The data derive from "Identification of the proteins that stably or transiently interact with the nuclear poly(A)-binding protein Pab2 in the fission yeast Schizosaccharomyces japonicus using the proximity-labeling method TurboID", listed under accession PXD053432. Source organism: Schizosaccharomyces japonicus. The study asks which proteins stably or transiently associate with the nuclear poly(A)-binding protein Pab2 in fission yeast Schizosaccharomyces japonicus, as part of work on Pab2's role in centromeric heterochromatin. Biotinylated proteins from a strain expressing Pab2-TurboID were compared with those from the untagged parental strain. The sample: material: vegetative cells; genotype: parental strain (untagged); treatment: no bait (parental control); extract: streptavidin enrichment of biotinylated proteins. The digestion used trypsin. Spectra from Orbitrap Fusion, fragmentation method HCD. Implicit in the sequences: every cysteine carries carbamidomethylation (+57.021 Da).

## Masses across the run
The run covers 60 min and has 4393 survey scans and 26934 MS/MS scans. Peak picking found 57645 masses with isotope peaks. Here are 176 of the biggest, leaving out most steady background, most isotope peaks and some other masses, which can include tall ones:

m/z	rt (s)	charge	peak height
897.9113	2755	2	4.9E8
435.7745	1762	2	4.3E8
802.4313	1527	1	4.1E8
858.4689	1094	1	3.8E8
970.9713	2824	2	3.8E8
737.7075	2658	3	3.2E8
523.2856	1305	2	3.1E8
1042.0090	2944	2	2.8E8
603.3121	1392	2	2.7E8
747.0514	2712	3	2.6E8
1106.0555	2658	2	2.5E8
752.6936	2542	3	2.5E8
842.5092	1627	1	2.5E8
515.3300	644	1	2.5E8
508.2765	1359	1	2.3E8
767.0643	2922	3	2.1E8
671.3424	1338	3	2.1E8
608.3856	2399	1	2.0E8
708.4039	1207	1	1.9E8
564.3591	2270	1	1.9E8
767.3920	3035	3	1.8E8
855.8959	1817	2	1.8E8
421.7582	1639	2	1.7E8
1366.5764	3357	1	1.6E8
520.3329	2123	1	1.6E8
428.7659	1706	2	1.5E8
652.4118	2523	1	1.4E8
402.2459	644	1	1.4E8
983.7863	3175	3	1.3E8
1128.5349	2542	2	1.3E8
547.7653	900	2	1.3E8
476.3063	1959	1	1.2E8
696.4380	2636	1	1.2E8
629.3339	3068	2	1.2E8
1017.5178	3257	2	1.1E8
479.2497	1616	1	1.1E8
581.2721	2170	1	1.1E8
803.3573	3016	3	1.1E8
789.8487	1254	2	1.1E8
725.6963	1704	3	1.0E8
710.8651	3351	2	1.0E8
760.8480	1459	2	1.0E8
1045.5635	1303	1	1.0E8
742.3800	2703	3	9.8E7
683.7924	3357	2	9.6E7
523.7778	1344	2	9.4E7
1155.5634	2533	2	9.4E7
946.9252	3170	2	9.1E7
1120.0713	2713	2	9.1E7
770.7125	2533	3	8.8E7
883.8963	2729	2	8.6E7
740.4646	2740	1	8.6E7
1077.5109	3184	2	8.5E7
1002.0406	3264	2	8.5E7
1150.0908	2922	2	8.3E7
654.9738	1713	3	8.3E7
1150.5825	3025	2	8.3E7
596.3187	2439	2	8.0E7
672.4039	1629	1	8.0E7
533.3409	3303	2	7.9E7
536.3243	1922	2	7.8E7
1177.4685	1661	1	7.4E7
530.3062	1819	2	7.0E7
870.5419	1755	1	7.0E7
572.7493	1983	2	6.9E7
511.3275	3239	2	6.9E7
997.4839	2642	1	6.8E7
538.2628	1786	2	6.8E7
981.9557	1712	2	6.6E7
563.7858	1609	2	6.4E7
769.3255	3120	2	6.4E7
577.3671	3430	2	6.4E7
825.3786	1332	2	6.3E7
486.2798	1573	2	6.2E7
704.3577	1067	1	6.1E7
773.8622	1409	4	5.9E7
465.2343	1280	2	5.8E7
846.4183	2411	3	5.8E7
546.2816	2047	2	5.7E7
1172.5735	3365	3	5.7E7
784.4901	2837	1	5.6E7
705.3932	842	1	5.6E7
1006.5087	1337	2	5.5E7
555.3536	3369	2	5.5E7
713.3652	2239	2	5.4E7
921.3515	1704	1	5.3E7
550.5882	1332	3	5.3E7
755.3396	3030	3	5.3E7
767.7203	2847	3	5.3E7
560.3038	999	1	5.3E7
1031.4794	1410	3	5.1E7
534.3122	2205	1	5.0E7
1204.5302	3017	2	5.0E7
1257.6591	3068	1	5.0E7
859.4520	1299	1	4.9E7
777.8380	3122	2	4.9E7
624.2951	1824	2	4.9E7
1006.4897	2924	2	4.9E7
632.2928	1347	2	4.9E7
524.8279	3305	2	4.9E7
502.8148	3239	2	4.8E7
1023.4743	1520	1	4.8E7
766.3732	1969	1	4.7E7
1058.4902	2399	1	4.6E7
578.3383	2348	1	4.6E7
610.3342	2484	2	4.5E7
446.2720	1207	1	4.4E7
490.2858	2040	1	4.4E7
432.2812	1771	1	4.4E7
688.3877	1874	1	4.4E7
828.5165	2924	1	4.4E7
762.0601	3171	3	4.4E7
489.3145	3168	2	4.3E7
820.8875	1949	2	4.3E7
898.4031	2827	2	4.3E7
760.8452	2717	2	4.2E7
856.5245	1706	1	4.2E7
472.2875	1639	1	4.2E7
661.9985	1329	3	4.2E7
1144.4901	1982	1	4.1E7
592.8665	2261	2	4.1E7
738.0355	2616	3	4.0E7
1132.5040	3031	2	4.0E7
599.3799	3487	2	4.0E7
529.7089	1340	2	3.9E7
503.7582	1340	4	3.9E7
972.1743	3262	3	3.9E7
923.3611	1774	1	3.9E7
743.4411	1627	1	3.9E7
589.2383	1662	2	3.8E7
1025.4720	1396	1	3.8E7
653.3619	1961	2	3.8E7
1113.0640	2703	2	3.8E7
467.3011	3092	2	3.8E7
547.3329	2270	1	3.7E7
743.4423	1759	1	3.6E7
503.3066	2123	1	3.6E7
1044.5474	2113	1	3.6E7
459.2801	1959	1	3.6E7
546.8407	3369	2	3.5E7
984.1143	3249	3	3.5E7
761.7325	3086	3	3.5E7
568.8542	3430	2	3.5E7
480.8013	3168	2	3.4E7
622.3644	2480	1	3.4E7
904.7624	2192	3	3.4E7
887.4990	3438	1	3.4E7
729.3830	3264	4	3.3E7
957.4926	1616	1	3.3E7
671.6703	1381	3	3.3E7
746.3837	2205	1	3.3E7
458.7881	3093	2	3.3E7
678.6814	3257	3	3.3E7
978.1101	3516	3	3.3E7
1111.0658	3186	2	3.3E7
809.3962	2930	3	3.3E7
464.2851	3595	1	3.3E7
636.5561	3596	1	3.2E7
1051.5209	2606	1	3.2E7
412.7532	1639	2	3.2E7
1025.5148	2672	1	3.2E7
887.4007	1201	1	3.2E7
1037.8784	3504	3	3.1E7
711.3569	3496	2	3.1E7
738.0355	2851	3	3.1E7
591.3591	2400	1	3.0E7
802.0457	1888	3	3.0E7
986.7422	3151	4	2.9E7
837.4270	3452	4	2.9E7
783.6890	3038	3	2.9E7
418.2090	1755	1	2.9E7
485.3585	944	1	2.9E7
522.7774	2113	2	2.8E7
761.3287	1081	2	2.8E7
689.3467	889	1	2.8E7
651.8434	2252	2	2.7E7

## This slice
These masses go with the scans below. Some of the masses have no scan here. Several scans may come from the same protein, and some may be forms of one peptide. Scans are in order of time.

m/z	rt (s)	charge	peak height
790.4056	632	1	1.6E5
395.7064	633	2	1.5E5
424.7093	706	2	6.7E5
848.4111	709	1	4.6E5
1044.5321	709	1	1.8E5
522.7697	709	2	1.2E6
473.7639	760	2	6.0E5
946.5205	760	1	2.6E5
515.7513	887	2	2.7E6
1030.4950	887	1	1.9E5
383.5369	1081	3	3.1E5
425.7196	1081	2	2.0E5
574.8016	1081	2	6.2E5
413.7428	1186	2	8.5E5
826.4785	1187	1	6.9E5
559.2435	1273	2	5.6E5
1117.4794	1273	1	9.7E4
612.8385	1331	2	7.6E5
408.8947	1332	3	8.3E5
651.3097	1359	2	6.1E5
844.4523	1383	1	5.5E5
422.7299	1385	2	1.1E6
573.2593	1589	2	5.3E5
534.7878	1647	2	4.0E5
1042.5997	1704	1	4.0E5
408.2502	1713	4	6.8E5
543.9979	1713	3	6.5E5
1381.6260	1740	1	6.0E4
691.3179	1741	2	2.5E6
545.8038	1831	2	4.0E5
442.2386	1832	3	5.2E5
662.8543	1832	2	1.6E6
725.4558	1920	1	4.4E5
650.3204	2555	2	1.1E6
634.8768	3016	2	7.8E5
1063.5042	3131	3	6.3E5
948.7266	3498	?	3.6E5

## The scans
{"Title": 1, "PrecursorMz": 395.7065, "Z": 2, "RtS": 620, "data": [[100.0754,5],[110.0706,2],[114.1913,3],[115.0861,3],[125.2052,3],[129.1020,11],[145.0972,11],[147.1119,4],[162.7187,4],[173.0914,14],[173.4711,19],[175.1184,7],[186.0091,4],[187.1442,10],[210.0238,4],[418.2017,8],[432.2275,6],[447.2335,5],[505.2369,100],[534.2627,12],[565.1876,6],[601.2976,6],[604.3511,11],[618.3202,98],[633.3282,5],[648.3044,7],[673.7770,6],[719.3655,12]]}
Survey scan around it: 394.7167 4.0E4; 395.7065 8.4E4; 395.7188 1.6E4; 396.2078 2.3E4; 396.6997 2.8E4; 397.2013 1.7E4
Peaks accounted for:
| m/z | ion |
|---|---|
| 175.1184 | y(1) +R |
| 418.2017 | y(3) +NE |
| 505.2369 | y(4) +S |
| 618.3202 | y(5) +L |
| 719.3655 | y(6) +T |
| 173.0914 | b(2) +AT |
| 601.2976 | y(5)-NH3 |
| 145.0972 | a(2) |
Proposed sequence: ATLSNER, confident, 99%

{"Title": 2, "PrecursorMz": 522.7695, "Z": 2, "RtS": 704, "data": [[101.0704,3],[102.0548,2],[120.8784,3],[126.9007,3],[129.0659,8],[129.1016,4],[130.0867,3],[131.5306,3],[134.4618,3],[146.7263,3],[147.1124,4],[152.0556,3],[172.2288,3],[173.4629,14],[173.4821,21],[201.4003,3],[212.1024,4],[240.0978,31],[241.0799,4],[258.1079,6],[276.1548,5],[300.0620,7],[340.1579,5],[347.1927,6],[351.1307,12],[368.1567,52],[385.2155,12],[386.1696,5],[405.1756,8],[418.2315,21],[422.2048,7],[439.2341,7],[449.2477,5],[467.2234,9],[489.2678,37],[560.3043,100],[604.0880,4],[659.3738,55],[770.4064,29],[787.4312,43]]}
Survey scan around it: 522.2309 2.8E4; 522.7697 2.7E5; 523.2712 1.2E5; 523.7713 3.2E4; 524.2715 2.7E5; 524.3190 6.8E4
Peaks accounted for:
| m/z | ion |
|---|---|
| 147.1124 | y(1) +K |
| 276.1548 | y(2) +E |
| 347.1927 | y(3) +A |
| 418.2315 | y(4) +A |
| 489.2678 | y(5) +A |
| 560.3043 | y(6) +A |
| 659.3738 | y(7) +V |
| 787.4312 | y(8) +Q |
| 258.1079 | b(2) +EQ |
| 386.1696 | b(3) +Q |
| 129.1016 | y(1)-H2O |
| 130.0867 | y(1)-NH3 |
| 770.4064 | y(8)-NH3 |
| 385.2155 | y(8)-H2O^2+ |
| 449.2477 | y(9)-H2O^2+ |
| 240.0978 | b(2)-H2O |
| 241.0799 | b(2)-NH3 |
| 368.1567 | b(3)-H2O |
| 467.2234 | b(4)-H2O |
| 102.0548 | a(1) |
| 101.0704 | imm Q |
Proposed sequence: EQQVAAAAEK, confident, 99%

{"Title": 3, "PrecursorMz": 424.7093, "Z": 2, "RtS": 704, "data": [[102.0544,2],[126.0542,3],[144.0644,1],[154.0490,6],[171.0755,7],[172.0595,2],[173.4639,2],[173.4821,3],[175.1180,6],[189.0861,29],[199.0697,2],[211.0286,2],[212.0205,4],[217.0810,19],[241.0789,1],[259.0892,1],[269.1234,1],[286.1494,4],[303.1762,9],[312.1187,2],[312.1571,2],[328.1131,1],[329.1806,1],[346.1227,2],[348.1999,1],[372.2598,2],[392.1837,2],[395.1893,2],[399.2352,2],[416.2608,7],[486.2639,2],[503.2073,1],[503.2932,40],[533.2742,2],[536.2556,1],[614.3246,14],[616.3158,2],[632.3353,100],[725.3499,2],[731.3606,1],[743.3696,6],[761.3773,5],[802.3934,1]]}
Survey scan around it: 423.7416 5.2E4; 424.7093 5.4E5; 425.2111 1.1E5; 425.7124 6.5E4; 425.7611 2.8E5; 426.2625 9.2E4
Peaks accounted for:
| m/z | ion |
|---|---|
| 175.1180 | y(1) +R |
| 303.1762 | y(2) +Q |
| 416.2608 | y(3) +L |
| 503.2932 | y(4) +S |
| 632.3353 | y(5) +E |
| 761.3773 | y(6) +E |
| 217.0810 | b(2) +SE |
| 346.1227 | b(3) +E |
| 286.1494 | y(2)-NH3 |
| 399.2352 | y(3)-NH3 |
| 486.2639 | y(4)-NH3 |
| 614.3246 | y(5)-H2O |
| 743.3696 | y(6)-H2O |
| 199.0697 | b(2)-H2O |
| 328.1131 | b(3)-H2O |
| 189.0861 | a(2) |
| 241.0789 | int. EE-H2O |
| 259.0892 | int. EE |
| 329.1806 | int. SLQ |
| 102.0544 | imm E |
Proposed sequence: SEESLQR, confident, 99%

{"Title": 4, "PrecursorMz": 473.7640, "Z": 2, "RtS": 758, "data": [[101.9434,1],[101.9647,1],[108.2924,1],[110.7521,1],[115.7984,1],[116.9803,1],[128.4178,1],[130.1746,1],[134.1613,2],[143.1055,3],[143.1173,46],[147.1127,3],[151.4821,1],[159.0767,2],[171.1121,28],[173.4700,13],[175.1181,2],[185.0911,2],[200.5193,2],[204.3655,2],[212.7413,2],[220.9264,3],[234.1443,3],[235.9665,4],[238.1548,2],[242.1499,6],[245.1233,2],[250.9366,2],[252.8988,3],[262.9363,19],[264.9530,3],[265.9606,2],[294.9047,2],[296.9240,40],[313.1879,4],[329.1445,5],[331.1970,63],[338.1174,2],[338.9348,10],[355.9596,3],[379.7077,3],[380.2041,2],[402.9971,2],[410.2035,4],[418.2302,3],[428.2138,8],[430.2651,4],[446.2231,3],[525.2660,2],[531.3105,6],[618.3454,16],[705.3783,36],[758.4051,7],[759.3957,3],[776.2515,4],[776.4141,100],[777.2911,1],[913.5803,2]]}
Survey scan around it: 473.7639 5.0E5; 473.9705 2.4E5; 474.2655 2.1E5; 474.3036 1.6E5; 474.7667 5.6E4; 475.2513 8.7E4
Peaks accounted for:
| m/z | ion |
|---|---|
| 147.1127 | y(1) +K |
| 234.1443 | y(2) +S |
| 331.1970 | y(3) +P |
| 430.2651 | y(4) +V |
| 531.3105 | y(5) +T |
| 618.3454 | y(6) +S |
| 705.3783 | y(7) +S |
| 776.4141 | y(8) +A |
| 171.1121 | b(2) +AV |
| 242.1499 | b(3) +A |
| 313.1879 | y(3)-H2O |
| 758.4051 | y(8)-H2O |
| 379.7077 | y(8)-H2O^2+ |
| 143.1173 | a(2) |
| 159.0767 | int. AS |
| 185.0911 | int. PS |
Proposed sequence: AVASSTVPSK, confident, 99%

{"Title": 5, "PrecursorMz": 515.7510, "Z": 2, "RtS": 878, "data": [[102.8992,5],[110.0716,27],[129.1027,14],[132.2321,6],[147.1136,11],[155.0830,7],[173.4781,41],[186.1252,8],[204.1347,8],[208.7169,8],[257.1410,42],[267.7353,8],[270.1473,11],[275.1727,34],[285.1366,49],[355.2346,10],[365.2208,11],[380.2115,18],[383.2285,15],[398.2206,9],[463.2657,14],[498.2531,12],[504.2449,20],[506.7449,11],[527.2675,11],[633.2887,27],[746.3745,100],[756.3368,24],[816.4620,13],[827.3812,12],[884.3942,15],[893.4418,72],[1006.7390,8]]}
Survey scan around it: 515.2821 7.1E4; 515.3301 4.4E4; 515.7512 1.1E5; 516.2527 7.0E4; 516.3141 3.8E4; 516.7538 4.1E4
Peaks accounted for:
| m/z | ion |
|---|---|
| 147.1136 | y(1) +K |
| 204.1347 | y(2) +G |
| 275.1727 | y(3) +A |
| 504.2449 | y(6) +GGD |
| 633.2887 | y(7) +E |
| 746.3745 | y(8) +I |
| 893.4418 | y(9) +F |
| 285.1366 | b(2) +HF |
| 398.2206 | b(3) +I |
| 527.2675 | b(4) +E |
| 756.3368 | b(7) +GGD |
| 827.3812 | b(8) +A |
| 884.3942 | b(9) +G |
| 129.1027 | y(1)-H2O |
| 186.1252 | y(2)-H2O |
| 380.2115 | b(3)-H2O |
| 257.1410 | a(2) |
| 506.7449 | p-H2O^2+ |
| 110.0716 | imm H |
Proposed sequence: HFIEGGDAGK, confident, 99%

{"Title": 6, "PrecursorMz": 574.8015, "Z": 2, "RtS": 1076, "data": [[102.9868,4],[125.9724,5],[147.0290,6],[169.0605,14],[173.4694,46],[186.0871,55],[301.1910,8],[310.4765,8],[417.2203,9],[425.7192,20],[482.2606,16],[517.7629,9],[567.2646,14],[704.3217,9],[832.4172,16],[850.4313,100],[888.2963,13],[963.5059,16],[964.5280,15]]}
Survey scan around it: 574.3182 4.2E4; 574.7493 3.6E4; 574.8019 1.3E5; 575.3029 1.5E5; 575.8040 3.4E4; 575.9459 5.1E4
Peaks accounted for:
| m/z | ion |
|---|---|
| 850.4313 | y(7) |
| 425.7192 | y(7)^2+ |
| 963.5059 | y(8) +L |
| 482.2606 | y(8)^2+ |
| 186.0871 | b(2) +GQ |
| 169.0605 | b(2)-NH3 |
| 567.2646 | int. PNAHF |
| 704.3217 | int. PNAHFH |
Proposed sequence: GQLPNAHFHK, tentative, 60%

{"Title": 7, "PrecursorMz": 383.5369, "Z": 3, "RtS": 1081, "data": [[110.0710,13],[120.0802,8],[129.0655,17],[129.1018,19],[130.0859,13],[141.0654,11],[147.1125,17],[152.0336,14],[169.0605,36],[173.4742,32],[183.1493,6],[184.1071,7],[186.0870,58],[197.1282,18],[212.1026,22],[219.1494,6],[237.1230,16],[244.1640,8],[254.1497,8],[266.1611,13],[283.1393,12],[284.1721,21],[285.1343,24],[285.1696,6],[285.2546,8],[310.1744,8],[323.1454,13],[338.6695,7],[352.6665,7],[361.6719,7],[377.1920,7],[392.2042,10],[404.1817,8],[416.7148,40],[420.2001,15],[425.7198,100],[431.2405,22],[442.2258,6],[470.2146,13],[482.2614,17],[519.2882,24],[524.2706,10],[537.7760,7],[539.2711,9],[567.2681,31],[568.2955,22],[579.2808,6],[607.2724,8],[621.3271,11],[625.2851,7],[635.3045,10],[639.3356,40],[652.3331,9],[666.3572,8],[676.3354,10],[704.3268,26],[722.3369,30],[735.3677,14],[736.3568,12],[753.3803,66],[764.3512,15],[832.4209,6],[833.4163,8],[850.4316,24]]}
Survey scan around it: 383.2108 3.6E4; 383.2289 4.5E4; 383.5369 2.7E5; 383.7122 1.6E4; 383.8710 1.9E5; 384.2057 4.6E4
Peaks accounted for:
| m/z | ion |
|---|---|
| 147.1125 | y(1) +K |
| 284.1721 | y(2) +H |
| 431.2405 | y(3) +F |
| 568.2955 | y(4) +H |
| 639.3356 | y(5) +A |
| 753.3803 | y(6) +N |
| 377.1920 | y(6)^2+ |
| 850.4316 | y(7) +P |
| 425.7198 | y(7)^2+ |
| 482.2614 | y(8)^2+ +L |
| 186.0870 | b(2) +GQ |
| 129.1018 | y(1)-H2O |
| 130.0859 | y(1)-NH3 |
| 266.1611 | y(2)-H2O |
| 736.3568 | y(6)-NH3 |
| 537.7760 | y(9)-NH3^2+ |
| 169.0605 | b(2)-NH3 |
| 184.1071 | int. PN-CO |
| 212.1026 | int. PN |
| 283.1393 | int. PNA |
| 285.1343 | int. HF |
| 323.1454 | int. NAH |
| 420.2001 | int. PNAH |
| 470.2146 | int. NAHF |
| 567.2681 | int. PNAHF |
| 704.3268 | int. PNAHFH |
| 110.0710 | imm H |
| 120.0802 | imm F |
Proposed sequence: GQLPNAHFHK, confident, 99%

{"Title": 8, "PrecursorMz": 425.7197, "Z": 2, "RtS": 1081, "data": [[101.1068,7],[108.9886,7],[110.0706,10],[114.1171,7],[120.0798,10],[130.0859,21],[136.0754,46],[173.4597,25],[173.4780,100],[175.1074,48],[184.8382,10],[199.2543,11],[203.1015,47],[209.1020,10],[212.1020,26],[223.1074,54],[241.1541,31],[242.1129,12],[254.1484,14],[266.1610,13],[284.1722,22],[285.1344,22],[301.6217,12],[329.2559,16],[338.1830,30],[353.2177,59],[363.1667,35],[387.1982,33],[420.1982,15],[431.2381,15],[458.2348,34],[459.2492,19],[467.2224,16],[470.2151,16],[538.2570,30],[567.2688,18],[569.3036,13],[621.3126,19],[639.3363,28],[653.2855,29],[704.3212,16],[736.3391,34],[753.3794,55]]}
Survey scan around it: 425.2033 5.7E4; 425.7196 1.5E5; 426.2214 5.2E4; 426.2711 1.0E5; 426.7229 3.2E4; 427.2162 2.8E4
Relative to scan 7, this peptide measures about 298.16 Da lighter. The two peak together, so the shorter may have broken off the longer in the ion source. The peaks in common include scan 7's y(2), y(3), y(5) and y(6).
Peaks accounted for:
| m/z | ion |
|---|---|
| 284.1722 | y(2) +HK |
| 431.2381 | y(3) +F |
| 639.3363 | y(5) +AH |
| 753.3794 | y(6) +N |
| 212.1020 | b(2) +PN |
| 420.1982 | b(4) +AH |
| 567.2688 | b(5) +F |
| 704.3212 | b(6) +H |
| 130.0859 | y(1)-NH3 |
| 266.1610 | y(2)-H2O |
| 736.3391 | y(6)-NH3 |
| 470.2151 | int. NAHF |
| 101.1068 | imm K |
| 110.0706 | imm H |
| 120.0798 | imm F |
Proposed sequence: PNAHFHK, fairly confident, 95%

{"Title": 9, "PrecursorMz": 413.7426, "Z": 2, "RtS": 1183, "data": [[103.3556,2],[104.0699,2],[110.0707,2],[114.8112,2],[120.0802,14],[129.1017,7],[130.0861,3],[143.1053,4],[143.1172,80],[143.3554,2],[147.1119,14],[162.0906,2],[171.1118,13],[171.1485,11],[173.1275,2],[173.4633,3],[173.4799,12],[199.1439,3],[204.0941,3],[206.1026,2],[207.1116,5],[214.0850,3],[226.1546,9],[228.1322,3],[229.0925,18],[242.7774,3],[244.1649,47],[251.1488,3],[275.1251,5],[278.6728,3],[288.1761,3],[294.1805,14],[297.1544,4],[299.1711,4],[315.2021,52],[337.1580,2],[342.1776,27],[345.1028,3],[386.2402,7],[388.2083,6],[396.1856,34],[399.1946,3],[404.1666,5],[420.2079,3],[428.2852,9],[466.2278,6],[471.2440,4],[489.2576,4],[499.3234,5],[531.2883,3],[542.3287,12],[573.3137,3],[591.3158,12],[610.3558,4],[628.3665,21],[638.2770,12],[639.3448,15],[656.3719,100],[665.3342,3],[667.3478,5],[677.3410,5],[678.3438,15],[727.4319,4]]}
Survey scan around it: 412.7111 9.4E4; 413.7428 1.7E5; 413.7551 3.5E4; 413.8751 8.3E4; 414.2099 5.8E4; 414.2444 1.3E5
Peaks accounted for:
| m/z | ion |
|---|---|
| 147.1119 | y(1) +K |
| 244.1649 | y(2) +P |
| 315.2021 | y(3) +A |
| 428.2852 | y(4) +I |
| 542.3287 | y(5) +N |
| 656.3719 | y(6) +N |
| 171.1118 | b(2) +GI |
| 399.1946 | b(4) +NN |
| 129.1017 | y(1)-H2O |
| 130.0861 | y(1)-NH3 |
| 226.1546 | y(2)-H2O |
| 639.3448 | y(6)-NH3 |
| 143.1172 | a(2) |
| 228.1322 | int. IN |
| 229.0925 | int. NN |
| 299.1711 | int. NIA |
| 342.1776 | int. INN |
Proposed sequence: GINNIAPK, confident, 99%

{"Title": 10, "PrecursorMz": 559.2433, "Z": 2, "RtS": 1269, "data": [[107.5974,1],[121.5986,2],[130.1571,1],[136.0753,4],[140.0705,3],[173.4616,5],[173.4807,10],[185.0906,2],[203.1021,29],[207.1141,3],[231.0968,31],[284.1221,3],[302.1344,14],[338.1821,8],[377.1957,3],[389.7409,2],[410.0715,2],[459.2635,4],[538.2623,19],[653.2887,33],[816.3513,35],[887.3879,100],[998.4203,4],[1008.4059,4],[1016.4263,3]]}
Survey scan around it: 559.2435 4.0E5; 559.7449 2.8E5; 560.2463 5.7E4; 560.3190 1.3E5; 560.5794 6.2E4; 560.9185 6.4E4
Peaks accounted for:
| m/z | ion |
|---|---|
| 338.1821 | y(2) +YR |
| 538.2623 | y(4) +AE |
| 653.2887 | y(5) +D |
| 816.3513 | y(6) +Y |
| 887.3879 | y(7) +A |
| 1016.4263 | y(8) +E |
| 231.0968 | b(2) +TE |
| 302.1344 | b(3) +A |
| 998.4203 | y(8)-H2O |
| 284.1221 | b(3)-H2O |
| 203.1021 | a(2) |
| 136.0753 | imm Y |
Proposed sequence: TEAYDAEYR, confident, 99%

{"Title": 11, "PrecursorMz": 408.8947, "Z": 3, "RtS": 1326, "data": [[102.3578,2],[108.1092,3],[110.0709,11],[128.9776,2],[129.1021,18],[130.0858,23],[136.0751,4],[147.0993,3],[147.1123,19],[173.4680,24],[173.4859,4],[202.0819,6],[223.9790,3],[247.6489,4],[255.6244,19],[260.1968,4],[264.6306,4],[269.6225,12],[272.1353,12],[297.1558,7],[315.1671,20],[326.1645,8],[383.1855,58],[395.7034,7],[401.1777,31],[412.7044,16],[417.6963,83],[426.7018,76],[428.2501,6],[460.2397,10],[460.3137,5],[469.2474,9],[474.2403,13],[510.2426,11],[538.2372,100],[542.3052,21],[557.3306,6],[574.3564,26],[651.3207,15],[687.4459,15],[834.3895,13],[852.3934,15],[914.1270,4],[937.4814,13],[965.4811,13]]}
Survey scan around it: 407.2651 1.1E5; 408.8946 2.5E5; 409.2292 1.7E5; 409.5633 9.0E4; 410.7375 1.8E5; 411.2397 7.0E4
Peaks accounted for:
| m/z | ion |
|---|---|
| 147.1123 | y(1) +K |
| 260.1968 | y(2) +I |
| 460.3137 | y(4) +SL |
| 574.3564 | y(5) +N |
| 687.4459 | y(6) +I |
| 272.1353 | b(2) +RD |
| 401.1777 | b(3) +E |
| 538.2372 | b(4) +H |
| 269.6225 | b(4)^2+ |
| 651.3207 | b(5) +I |
| 326.1645 | b(5)^2+ |
| 383.1855 | b(6)^2+ +N |
| 852.3934 | b(7) +S |
| 426.7018 | b(7)^2+ |
| 965.4811 | b(8) +L |
| 129.1021 | y(1)-H2O |
| 130.0858 | y(1)-NH3 |
| 557.3306 | y(5)-NH3 |
| 834.3895 | b(7)-H2O |
| 417.6963 | b(7)-H2O^2+ |
| 474.2403 | b(8)-H2O^2+ |
| 510.2426 | a(4) |
| 937.4814 | a(8) |
| 202.0819 | int. NS |
| 297.1558 | int. INS-H2O |
| 315.1671 | int. INS |
| 428.2501 | int. INSL |
| 110.0709 | imm H |
Proposed sequence: RDEHINSLIK, confident, 99%

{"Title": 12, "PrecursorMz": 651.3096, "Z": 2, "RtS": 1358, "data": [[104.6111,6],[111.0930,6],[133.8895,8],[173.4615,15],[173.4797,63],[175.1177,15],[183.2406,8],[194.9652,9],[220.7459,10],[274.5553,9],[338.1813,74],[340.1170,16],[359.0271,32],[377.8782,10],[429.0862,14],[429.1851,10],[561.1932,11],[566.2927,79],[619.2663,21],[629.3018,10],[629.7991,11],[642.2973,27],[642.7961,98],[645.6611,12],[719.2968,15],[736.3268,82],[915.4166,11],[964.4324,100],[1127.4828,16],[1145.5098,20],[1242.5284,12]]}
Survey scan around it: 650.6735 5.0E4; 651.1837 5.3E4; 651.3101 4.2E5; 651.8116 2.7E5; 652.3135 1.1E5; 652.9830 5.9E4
Peaks accounted for:
| m/z | ion |
|---|---|
| 175.1177 | y(1) +R |
| 338.1813 | y(2) +Y |
| 566.2927 | y(4) +VE |
| 915.4166 | y(7) +AYD |
| 1145.5098 | y(9) +TE |
| 736.3268 | b(6) |
| 964.4324 | b(8) +VE |
| 1127.4828 | b(9) +Y |
| 719.2968 | b(6)-NH3 |
| 642.2973 | p-H2O^2+ |
| 642.7961 | p-NH3^2+ |
Proposed sequence: RTEAYDVEYR, confident, 99%

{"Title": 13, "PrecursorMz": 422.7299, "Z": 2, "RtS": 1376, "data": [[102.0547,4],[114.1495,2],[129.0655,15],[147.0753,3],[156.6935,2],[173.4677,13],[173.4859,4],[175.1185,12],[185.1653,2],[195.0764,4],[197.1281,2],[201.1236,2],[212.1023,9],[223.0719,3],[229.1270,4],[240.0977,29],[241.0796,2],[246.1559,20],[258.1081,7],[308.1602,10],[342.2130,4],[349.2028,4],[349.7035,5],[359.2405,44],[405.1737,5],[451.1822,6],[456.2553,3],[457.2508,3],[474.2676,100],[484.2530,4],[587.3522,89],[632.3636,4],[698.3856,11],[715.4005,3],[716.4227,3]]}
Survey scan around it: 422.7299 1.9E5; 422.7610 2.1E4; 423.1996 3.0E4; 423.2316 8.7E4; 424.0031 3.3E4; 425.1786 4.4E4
Peaks accounted for:
| m/z | ion |
|---|---|
| 175.1185 | y(1) +R |
| 246.1559 | y(2) +A |
| 359.2405 | y(3) +L |
| 474.2676 | y(4) +D |
| 587.3522 | y(5) +I |
| 715.4005 | y(6) +Q |
| 258.1081 | b(2) +EQ |
| 229.1270 | y(2)-NH3 |
| 342.2130 | y(3)-NH3 |
| 456.2553 | y(4)-H2O |
| 698.3856 | y(6)-NH3 |
| 349.2028 | y(6)-H2O^2+ |
| 240.0977 | b(2)-H2O |
| 241.0796 | b(2)-NH3 |
| 102.0547 | a(1) |
Proposed sequence: EQIDLAR, confident, 99%

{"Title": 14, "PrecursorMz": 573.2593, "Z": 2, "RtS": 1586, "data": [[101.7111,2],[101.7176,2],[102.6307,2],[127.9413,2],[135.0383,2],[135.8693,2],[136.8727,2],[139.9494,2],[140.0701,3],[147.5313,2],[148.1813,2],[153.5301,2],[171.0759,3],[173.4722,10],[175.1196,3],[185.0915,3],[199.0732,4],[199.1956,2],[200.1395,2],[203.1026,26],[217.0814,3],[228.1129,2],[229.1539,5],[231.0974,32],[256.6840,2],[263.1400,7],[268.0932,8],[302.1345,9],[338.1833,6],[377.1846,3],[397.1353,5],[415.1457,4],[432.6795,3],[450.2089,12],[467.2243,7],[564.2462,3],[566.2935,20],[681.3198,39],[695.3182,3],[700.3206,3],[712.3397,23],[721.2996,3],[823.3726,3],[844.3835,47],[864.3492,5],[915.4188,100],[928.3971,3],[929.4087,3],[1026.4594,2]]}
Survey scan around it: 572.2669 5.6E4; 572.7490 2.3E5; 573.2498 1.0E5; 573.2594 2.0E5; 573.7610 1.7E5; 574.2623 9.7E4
Relative to scan 12, the neutral mass is about 156.10 Da lighter. Recurring here: scan 12's y(1), y(2), y(4) and y(7).
Peaks accounted for:
| m/z | ion |
|---|---|
| 175.1196 | y(1) +R |
| 338.1833 | y(2) +Y |
| 467.2243 | y(3) +E |
| 566.2935 | y(4) +V |
| 681.3198 | y(5) +D |
| 844.3835 | y(6) +Y |
| 915.4188 | y(7) +A |
| 231.0974 | b(2) +TE |
| 302.1345 | b(3) +A |
| 1026.4594 | y(8)-H2O |
| 203.1026 | a(2) |
Proposed sequence: TEAYDVEYR, confident, 99%

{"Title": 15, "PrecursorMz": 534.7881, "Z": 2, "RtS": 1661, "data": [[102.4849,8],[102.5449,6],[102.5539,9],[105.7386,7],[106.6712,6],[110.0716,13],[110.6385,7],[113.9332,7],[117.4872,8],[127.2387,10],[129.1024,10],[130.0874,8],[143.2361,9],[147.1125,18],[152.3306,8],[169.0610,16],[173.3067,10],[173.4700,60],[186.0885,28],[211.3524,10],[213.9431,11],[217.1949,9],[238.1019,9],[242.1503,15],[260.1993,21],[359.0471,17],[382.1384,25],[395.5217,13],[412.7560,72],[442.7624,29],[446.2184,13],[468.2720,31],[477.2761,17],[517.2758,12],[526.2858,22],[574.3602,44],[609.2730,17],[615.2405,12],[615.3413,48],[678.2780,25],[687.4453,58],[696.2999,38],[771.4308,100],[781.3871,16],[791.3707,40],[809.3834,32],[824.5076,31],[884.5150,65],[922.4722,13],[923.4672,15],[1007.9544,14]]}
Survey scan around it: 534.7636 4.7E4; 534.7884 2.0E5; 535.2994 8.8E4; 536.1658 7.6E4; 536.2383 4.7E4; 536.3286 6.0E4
Relative to scan 11, this peptide measures about 156.10 Da lighter. Shared peaks include that scan's y(1), y(2), y(5) and y(6). Shifted by that mass: that scan's b(4) to 382.1384 (b(3) here), b(7) to 696.2999 (b(6) here), b(8) to 809.3834 (b(7) here).
Peaks accounted for:
| m/z | ion |
|---|---|
| 147.1125 | y(1) +K |
| 260.1993 | y(2) +I |
| 574.3602 | y(5) +NSL |
| 687.4453 | y(6) +I |
| 824.5076 | y(7) +H |
| 412.7560 | y(7)^2+ |
| 477.2761 | y(8)^2+ +E |
| 382.1384 | b(3) +DEH |
| 609.2730 | b(5) +IN |
| 696.2999 | b(6) +S |
| 809.3834 | b(7) +L |
| 922.4722 | b(8) +I |
| 129.1024 | y(1)-H2O |
| 130.0874 | y(1)-NH3 |
| 468.2720 | y(8)-H2O^2+ |
| 791.3707 | b(7)-H2O |
| 781.3871 | a(7) |
| 526.2858 | p-NH3^2+ |
| 110.0716 | imm H |
Proposed sequence: DEHINSLIK, confident, 99%

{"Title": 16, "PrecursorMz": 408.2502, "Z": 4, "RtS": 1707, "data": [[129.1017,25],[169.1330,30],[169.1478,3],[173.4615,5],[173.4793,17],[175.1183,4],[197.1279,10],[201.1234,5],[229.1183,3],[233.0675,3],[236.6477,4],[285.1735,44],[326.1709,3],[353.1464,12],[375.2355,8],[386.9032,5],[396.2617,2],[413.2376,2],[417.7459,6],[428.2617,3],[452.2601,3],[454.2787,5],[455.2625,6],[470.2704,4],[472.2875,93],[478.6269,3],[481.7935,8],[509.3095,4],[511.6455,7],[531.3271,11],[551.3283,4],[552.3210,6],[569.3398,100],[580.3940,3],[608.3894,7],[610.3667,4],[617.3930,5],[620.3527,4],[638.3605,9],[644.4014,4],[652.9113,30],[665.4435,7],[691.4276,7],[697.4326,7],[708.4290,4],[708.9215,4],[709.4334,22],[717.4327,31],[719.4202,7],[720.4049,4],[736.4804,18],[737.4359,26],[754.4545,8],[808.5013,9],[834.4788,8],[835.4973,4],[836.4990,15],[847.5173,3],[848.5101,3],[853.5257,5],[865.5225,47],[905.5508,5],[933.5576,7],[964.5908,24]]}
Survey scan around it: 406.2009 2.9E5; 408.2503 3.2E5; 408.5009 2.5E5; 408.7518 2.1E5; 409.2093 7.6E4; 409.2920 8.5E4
Peaks accounted for:
| m/z | ion |
|---|---|
| 175.1183 | y(1) +R |
| 375.2355 | y(3) +TV |
| 472.2875 | y(4) +P |
| 236.6477 | y(4)^2+ |
| 569.3398 | y(5) +P |
| 285.1735 | y(5)^2+ |
| 697.4326 | y(6) +K |
| 964.5908 | y(9) +PAV |
| 617.3930 | y(11)^2+ +LR |
| 652.9113 | y(12)^2+ +A |
| 717.4327 | y(13)^2+ +E |
| 478.6269 | y(13)^3+ |
| 511.6455 | y(14)^3+ +V |
| 197.1279 | b(2) +PV |
| 326.1709 | b(3) +E |
| 834.4788 | b(8) |
| 417.7459 | b(8)^2+ |
| 933.5576 | b(9) +V |
| 531.3271 | b(10)^2+ +K |
| 386.9032 | b(11)^3+ +P |
| 454.2787 | y(4)-H2O |
| 455.2625 | y(4)-NH3 |
| 551.3283 | y(5)-H2O |
| 552.3210 | y(5)-NH3 |
| 608.3894 | y(11)-H2O^2+ |
| 644.4014 | y(12)-NH3^2+ |
| 708.4290 | y(13)-H2O^2+ |
| 708.9215 | y(13)-NH3^2+ |
| 169.1330 | a(2) |
| 905.5508 | a(9) |
| 201.1234 | int. TV |
| 229.1183 | int. VE |
| 396.2617 | int. PAVK |
| 413.2376 | int. VEAL |
| 470.2704 | int. EALR |
Proposed sequence: PVEALRPAVKPPTVR, confident, 99%

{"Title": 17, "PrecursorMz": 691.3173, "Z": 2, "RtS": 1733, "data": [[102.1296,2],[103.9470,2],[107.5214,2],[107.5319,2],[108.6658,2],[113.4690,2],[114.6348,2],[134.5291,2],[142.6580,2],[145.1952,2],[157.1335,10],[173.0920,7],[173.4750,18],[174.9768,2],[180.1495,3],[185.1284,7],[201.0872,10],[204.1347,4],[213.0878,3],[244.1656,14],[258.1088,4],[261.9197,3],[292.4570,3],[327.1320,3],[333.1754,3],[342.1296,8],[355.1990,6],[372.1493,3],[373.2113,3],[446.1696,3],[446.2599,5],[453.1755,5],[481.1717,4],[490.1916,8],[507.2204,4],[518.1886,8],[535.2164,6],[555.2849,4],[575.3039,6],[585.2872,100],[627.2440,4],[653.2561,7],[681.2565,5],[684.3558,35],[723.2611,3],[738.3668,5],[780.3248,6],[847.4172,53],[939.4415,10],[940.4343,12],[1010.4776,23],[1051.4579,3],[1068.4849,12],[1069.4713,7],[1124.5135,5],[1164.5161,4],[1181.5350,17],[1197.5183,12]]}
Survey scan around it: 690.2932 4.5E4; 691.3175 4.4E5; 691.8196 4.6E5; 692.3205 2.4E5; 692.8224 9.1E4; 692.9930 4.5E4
Peaks accounted for:
| m/z | ion |
|---|---|
| 244.1656 | y(2) +PK |
| 373.2113 | y(3) +E |
| 585.2872 | y(5) +PD |
| 684.3558 | y(6) +V |
| 847.4172 | y(7) +Y |
| 1010.4776 | y(8) +Y |
| 1124.5135 | y(9) +N |
| 1181.5350 | y(10) +G |
| 201.0872 | b(2) +AE |
| 258.1088 | b(3) +G |
| 372.1493 | b(4) +N |
| 535.2164 | b(5) +Y |
| 355.1990 | y(3)-H2O |
| 1164.5161 | y(10)-NH3 |
| 518.1886 | b(5)-NH3 |
| 681.2565 | b(6)-NH3 |
| 780.3248 | b(7)-NH3 |
| 173.0920 | a(2) |
| 507.2204 | a(5) |
| 213.0878 | int. PD |
| 327.1320 | int. YY |
| 342.1296 | int. PDE |
Proposed sequence: AEGNYYVPDEPK, confident, 99%
Likely also present: ALEESNYELEGK, charge 2, m/z 691.33; its peaks: b(2) 185.1284, y(2) 204.1347, y(3) 333.1754, y(4) 446.2599, y(5) 575.3039, y(6) 738.3668, y(8) 939.4415, y(9) 1068.4849, y(10) 1197.5183

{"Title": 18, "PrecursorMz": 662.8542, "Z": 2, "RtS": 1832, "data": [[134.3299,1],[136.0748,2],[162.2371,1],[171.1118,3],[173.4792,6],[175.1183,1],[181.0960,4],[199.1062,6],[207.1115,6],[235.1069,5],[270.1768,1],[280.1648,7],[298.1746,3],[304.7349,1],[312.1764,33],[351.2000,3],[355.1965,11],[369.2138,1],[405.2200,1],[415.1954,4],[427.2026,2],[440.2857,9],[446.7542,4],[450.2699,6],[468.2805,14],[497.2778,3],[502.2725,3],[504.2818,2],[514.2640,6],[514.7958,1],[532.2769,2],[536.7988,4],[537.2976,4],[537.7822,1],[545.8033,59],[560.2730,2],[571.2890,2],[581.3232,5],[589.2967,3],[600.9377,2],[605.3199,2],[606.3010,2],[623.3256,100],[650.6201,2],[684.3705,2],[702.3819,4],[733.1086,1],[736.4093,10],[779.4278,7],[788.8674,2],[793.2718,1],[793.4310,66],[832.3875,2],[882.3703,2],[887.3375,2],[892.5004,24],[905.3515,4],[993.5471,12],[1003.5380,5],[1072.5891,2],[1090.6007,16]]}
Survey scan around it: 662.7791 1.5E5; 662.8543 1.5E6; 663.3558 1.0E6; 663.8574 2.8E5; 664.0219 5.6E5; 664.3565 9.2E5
Peaks accounted for:
| m/z | ion |
|---|---|
| 175.1183 | y(1) +R |
| 312.1764 | y(2) +H |
| 427.2026 | y(3) +D |
| 623.3256 | y(5) +PV |
| 736.4093 | y(6) +I |
| 793.4310 | y(7) +G |
| 892.5004 | y(8) +V |
| 446.7542 | y(8)^2+ |
| 993.5471 | y(9) +T |
| 497.2778 | y(9)^2+ |
| 1090.6007 | y(10) +P |
| 545.8033 | y(10)^2+ |
| 581.3232 | y(11)^2+ +A |
| 235.1069 | b(2) +YA |
| 532.2769 | b(5) +PTV |
| 589.2967 | b(6) +G |
| 702.3819 | b(7) +I |
| 605.3199 | y(5)-H2O |
| 606.3010 | y(5)-NH3 |
| 1072.5891 | y(10)-H2O |
| 536.7988 | y(10)-H2O^2+ |
| 415.1954 | b(4)-H2O |
| 514.2640 | b(5)-H2O |
| 571.2890 | b(6)-H2O |
| 684.3705 | b(7)-H2O |
| 207.1115 | a(2) |
| 504.2818 | a(5) |
| 171.1118 | int. GI |
| 181.0960 | int. PT-H2O |
| 199.1062 | int. PT |
| 280.1648 | int. PTV-H2O |
| 298.1746 | int. PTV |
| 355.1965 | int. PTVG |
| 369.2138 | int. APTV |
| 468.2805 | int. PTVGI |
| 136.0748 | imm Y |
| 537.2976 | y(10)-H2O^2+ isotope |
Proposed sequence: YAPTVGIPVDHR, confident, 99%

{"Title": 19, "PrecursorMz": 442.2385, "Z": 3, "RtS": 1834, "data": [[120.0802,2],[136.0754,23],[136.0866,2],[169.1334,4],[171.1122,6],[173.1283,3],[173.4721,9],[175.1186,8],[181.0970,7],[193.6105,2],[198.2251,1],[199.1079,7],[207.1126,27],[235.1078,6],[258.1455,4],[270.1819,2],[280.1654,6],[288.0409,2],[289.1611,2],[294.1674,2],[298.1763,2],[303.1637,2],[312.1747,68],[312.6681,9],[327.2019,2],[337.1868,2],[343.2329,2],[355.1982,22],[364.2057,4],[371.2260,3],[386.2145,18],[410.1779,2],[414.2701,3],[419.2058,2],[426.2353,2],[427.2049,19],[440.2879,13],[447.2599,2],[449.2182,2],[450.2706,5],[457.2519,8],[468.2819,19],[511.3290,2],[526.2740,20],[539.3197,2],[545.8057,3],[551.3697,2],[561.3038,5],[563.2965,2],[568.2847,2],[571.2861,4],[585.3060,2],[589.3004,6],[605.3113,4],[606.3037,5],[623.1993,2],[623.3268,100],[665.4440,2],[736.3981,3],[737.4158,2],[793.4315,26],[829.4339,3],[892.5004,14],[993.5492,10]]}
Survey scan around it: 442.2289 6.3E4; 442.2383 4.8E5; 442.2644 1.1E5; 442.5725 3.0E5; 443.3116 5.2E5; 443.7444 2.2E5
The same neutral mass as scan 18, at another charge and at about the same time. Shared peaks include scan 18's y(1), y(2), y(3), y(5), y(7), y(8), y(9) and y(10)^2+.
Peaks accounted for:
| m/z | ion |
|---|---|
| 175.1186 | y(1) +R |
| 312.1747 | y(2) +H |
| 427.2049 | y(3) +D |
| 526.2740 | y(4) +V |
| 623.3268 | y(5) +P |
| 793.4315 | y(7) +GI |
| 892.5004 | y(8) +V |
| 993.5492 | y(9) +T |
| 545.8057 | y(10)^2+ +P |
| 364.2057 | y(10)^3+ |
| 235.1078 | b(2) +YA |
| 589.3004 | b(6) |
| 294.1674 | y(2)-H2O |
| 410.1779 | y(3)-NH3 |
| 605.3113 | y(5)-H2O |
| 606.3037 | y(5)-NH3 |
| 303.1637 | y(5)-H2O^2+ |
| 571.2861 | b(6)-H2O |
| 207.1126 | a(2) |
| 561.3038 | a(6) |
| 171.1122 | int. GI |
| 181.0970 | int. PT-H2O |
| 199.1079 | int. PT |
| 258.1455 | int. TVG |
| 270.1819 | int. VGI |
| 280.1654 | int. PTV-H2O |
| 298.1763 | int. PTV |
| 355.1982 | int. PTVG |
| 371.2260 | int. TVGI |
| 468.2819 | int. PTVGI |
| 136.0754 | imm Y |
Proposed sequence: YAPTVGIPVDHR, confident, 99%

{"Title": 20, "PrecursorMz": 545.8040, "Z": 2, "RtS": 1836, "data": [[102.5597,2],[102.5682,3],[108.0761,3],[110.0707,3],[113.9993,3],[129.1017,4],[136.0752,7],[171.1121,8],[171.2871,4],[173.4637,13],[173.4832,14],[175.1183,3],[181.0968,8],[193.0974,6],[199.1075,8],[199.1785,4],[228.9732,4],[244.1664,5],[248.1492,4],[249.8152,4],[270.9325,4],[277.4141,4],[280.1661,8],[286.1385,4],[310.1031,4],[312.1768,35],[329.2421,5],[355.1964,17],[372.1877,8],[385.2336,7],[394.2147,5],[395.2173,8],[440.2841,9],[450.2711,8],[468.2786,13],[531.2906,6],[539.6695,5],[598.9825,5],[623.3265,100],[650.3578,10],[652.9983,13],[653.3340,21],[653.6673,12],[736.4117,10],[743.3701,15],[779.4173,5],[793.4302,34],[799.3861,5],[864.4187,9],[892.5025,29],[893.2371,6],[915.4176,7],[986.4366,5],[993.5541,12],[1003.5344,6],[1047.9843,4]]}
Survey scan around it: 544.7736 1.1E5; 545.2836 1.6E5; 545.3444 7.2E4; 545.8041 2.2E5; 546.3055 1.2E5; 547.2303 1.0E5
Relative to scan 19, the neutral mass is about 234.10 Da lighter. The two peak together, so the shorter may have broken off the longer in the ion source. The peaks in common include scan 19's y(1), y(2), y(5), y(7), y(8) and y(9). Shifted by that mass: that scan's b(6) to 355.1964 (b(4) here).
Peaks accounted for:
| m/z | ion |
|---|---|
| 175.1183 | y(1) +R |
| 312.1768 | y(2) +H |
| 623.3265 | y(5) +PVD |
| 736.4117 | y(6) +I |
| 793.4302 | y(7) +G |
| 892.5025 | y(8) +V |
| 993.5541 | y(9) +T |
| 199.1075 | b(2) +PT |
| 355.1964 | b(4) +VG |
| 468.2786 | b(5) +I |
| 779.4173 | b(8) +PVD |
| 181.0968 | b(2)-H2O |
| 280.1661 | b(3)-H2O |
| 450.2711 | b(5)-H2O |
| 171.1121 | a(2) |
| 440.2841 | a(5) |
| 110.0707 | imm H |
Proposed sequence: PTVGIPVDHR, confident, 99%

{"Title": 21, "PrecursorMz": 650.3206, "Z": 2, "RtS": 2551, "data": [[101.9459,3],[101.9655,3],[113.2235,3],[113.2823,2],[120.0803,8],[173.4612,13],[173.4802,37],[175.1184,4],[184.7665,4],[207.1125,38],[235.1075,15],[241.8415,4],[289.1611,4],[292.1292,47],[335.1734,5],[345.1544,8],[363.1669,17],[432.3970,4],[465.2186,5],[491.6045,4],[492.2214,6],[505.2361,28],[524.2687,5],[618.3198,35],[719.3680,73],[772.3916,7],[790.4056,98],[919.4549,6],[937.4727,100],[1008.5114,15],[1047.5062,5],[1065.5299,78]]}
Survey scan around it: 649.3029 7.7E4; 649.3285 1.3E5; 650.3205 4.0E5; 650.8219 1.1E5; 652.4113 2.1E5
Compared with scan 1, the neutral mass is about 509.23 Da heavier. The peaks in common include that scan's y(1), y(4), y(5) and y(6).
Peaks accounted for:
| m/z | ion |
|---|---|
| 175.1184 | y(1) +R |
| 505.2361 | y(4) +SNE |
| 618.3198 | y(5) +L |
| 719.3680 | y(6) +T |
| 790.4056 | y(7) +A |
| 937.4727 | y(8) +F |
| 1008.5114 | y(9) +A |
| 1065.5299 | y(10) +G |
| 235.1075 | b(2) +SF |
| 292.1292 | b(3) +G |
| 363.1669 | b(4) +A |
| 772.3916 | y(7)-H2O |
| 919.4549 | y(8)-H2O |
| 524.2687 | y(10)-H2O^2+ |
| 345.1544 | b(4)-H2O |
| 492.2214 | b(5)-H2O |
| 207.1125 | a(2) |
| 335.1734 | a(4) |
| 120.0803 | imm F |
Proposed sequence: SFGAFATLSNER, confident, 99%

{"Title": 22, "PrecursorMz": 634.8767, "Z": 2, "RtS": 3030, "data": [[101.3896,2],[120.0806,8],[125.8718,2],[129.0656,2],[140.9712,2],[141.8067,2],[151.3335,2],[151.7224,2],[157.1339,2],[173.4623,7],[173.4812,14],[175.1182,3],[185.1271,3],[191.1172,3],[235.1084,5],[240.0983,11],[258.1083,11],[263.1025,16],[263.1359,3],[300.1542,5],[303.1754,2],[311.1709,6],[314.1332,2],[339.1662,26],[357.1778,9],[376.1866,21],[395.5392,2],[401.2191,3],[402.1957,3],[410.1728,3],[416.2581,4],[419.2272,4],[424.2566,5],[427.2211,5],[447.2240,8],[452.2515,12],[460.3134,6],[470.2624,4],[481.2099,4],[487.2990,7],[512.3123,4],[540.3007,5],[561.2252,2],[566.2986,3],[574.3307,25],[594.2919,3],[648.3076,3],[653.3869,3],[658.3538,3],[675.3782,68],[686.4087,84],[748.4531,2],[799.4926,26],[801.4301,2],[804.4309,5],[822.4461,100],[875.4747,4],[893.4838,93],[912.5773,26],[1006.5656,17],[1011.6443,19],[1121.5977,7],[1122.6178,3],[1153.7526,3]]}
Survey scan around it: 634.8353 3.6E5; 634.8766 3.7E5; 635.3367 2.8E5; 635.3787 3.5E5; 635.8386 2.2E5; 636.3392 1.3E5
Peaks accounted for:
| m/z | ion |
|---|---|
| 460.3134 | y(4) |
| 686.4087 | y(6) +PE |
| 799.4926 | y(7) +I |
| 912.5773 | y(8) +L |
| 1011.6443 | y(9) +V |
| 258.1083 | b(2) +EQ |
| 357.1778 | b(3) +V |
| 470.2624 | b(4) +L |
| 240.0983 | b(2)-H2O |
| 339.1662 | b(3)-H2O |
| 452.2515 | b(4)-H2O |
| 314.1332 | int. PES |
| 427.2211 | int. IPES |
| 540.3007 | int. PESLL |
Proposed sequence: EQVLIPESLLK, confident, 99%
Likely also present: FDIAFTSALQR, charge 2, m/z 634.84; its peaks: y(1) 175.1182, b(2) 263.1025, y(2) 303.1754, b(3) 376.1866, b(4) 447.2240, y(4) 487.2990, y(5) 574.3307, b(5) 594.2919, y(6) 675.3782, y(7) 822.4461, y(8) 893.4838, y(9) 1006.5656, y(10) 1121.5977

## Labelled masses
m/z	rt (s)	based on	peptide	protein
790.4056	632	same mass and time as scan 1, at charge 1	ATLSNER	rpl13b
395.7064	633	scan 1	ATLSNER	rpl13b
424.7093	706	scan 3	SEESLQR	rpl13b
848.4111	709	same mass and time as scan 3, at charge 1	SEESLQR	rpl13b
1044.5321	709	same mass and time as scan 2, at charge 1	EQQVAAAAEK	a variant or close relative of rpl701
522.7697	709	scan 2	EQQVAAAAEK	a variant or close relative of rpl701
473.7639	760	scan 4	AVASSTVPSK	rpl701
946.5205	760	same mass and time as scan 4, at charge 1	AVASSTVPSK	rpl701
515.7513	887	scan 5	HFIEGGDAGK	rpl701
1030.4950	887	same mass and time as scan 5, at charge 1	HFIEGGDAGK	rpl701
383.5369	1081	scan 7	GQLPNAHFHK	rpl13b
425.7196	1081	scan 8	PNAHFHK	rpl13b
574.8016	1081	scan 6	GQLPNAHFHK (uncertain)	rpl13b, if the peptide is right
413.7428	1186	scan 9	GINNIAPK	rpl701
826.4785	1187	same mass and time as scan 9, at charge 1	GINNIAPK	rpl701
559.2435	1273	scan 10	TEAYDAEYR	a variant or close relative of rpl701
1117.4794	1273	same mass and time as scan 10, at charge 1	TEAYDAEYR	a variant or close relative of rpl701
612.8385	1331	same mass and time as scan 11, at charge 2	RDEHINSLIK	rpl701
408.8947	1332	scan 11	RDEHINSLIK	rpl701
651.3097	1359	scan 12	RTEAYDVEYR	rpl701
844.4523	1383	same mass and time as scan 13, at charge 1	EQIDLAR	rpl701
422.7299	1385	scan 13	EQIDLAR	rpl701
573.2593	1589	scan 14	TEAYDVEYR	rpl701
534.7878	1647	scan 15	DEHINSLIK	rpl701
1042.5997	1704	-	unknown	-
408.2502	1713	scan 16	PVEALRPAVKPPTVR	rpl13b
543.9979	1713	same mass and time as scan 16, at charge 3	PVEALRPAVKPPTVR	rpl13b
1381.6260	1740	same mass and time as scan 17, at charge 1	AEGNYYVPDEPK	rpl701
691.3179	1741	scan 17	AEGNYYVPDEPK	rpl701
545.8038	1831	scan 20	PTVGIPVDHR	rpl13b
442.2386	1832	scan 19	YAPTVGIPVDHR	rpl13b
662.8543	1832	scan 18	YAPTVGIPVDHR	rpl13b
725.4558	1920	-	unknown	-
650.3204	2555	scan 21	SFGAFATLSNER	rpl13b
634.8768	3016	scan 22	EQVLIPESLLK	rpl701
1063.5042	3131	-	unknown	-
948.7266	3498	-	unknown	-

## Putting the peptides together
- Scans 1, 3, 7, 8, 16, 18, 19, 20 and 21: 8 peptides of 60S ribosomal protein L13 (rpl13b, B6JYE7). These scans cover residues 7-16, 50-64, 89-100, 105-111 and 172-183 of its 208 residues. Scan 6 may belong here too.
- Scans 2, 4, 5, 9, 10, 11, 12, 13, 14, 15, 17 and 22: 12 peptides of 60S ribosomal protein L7 (rpl701, B6K472) or of its close relatives.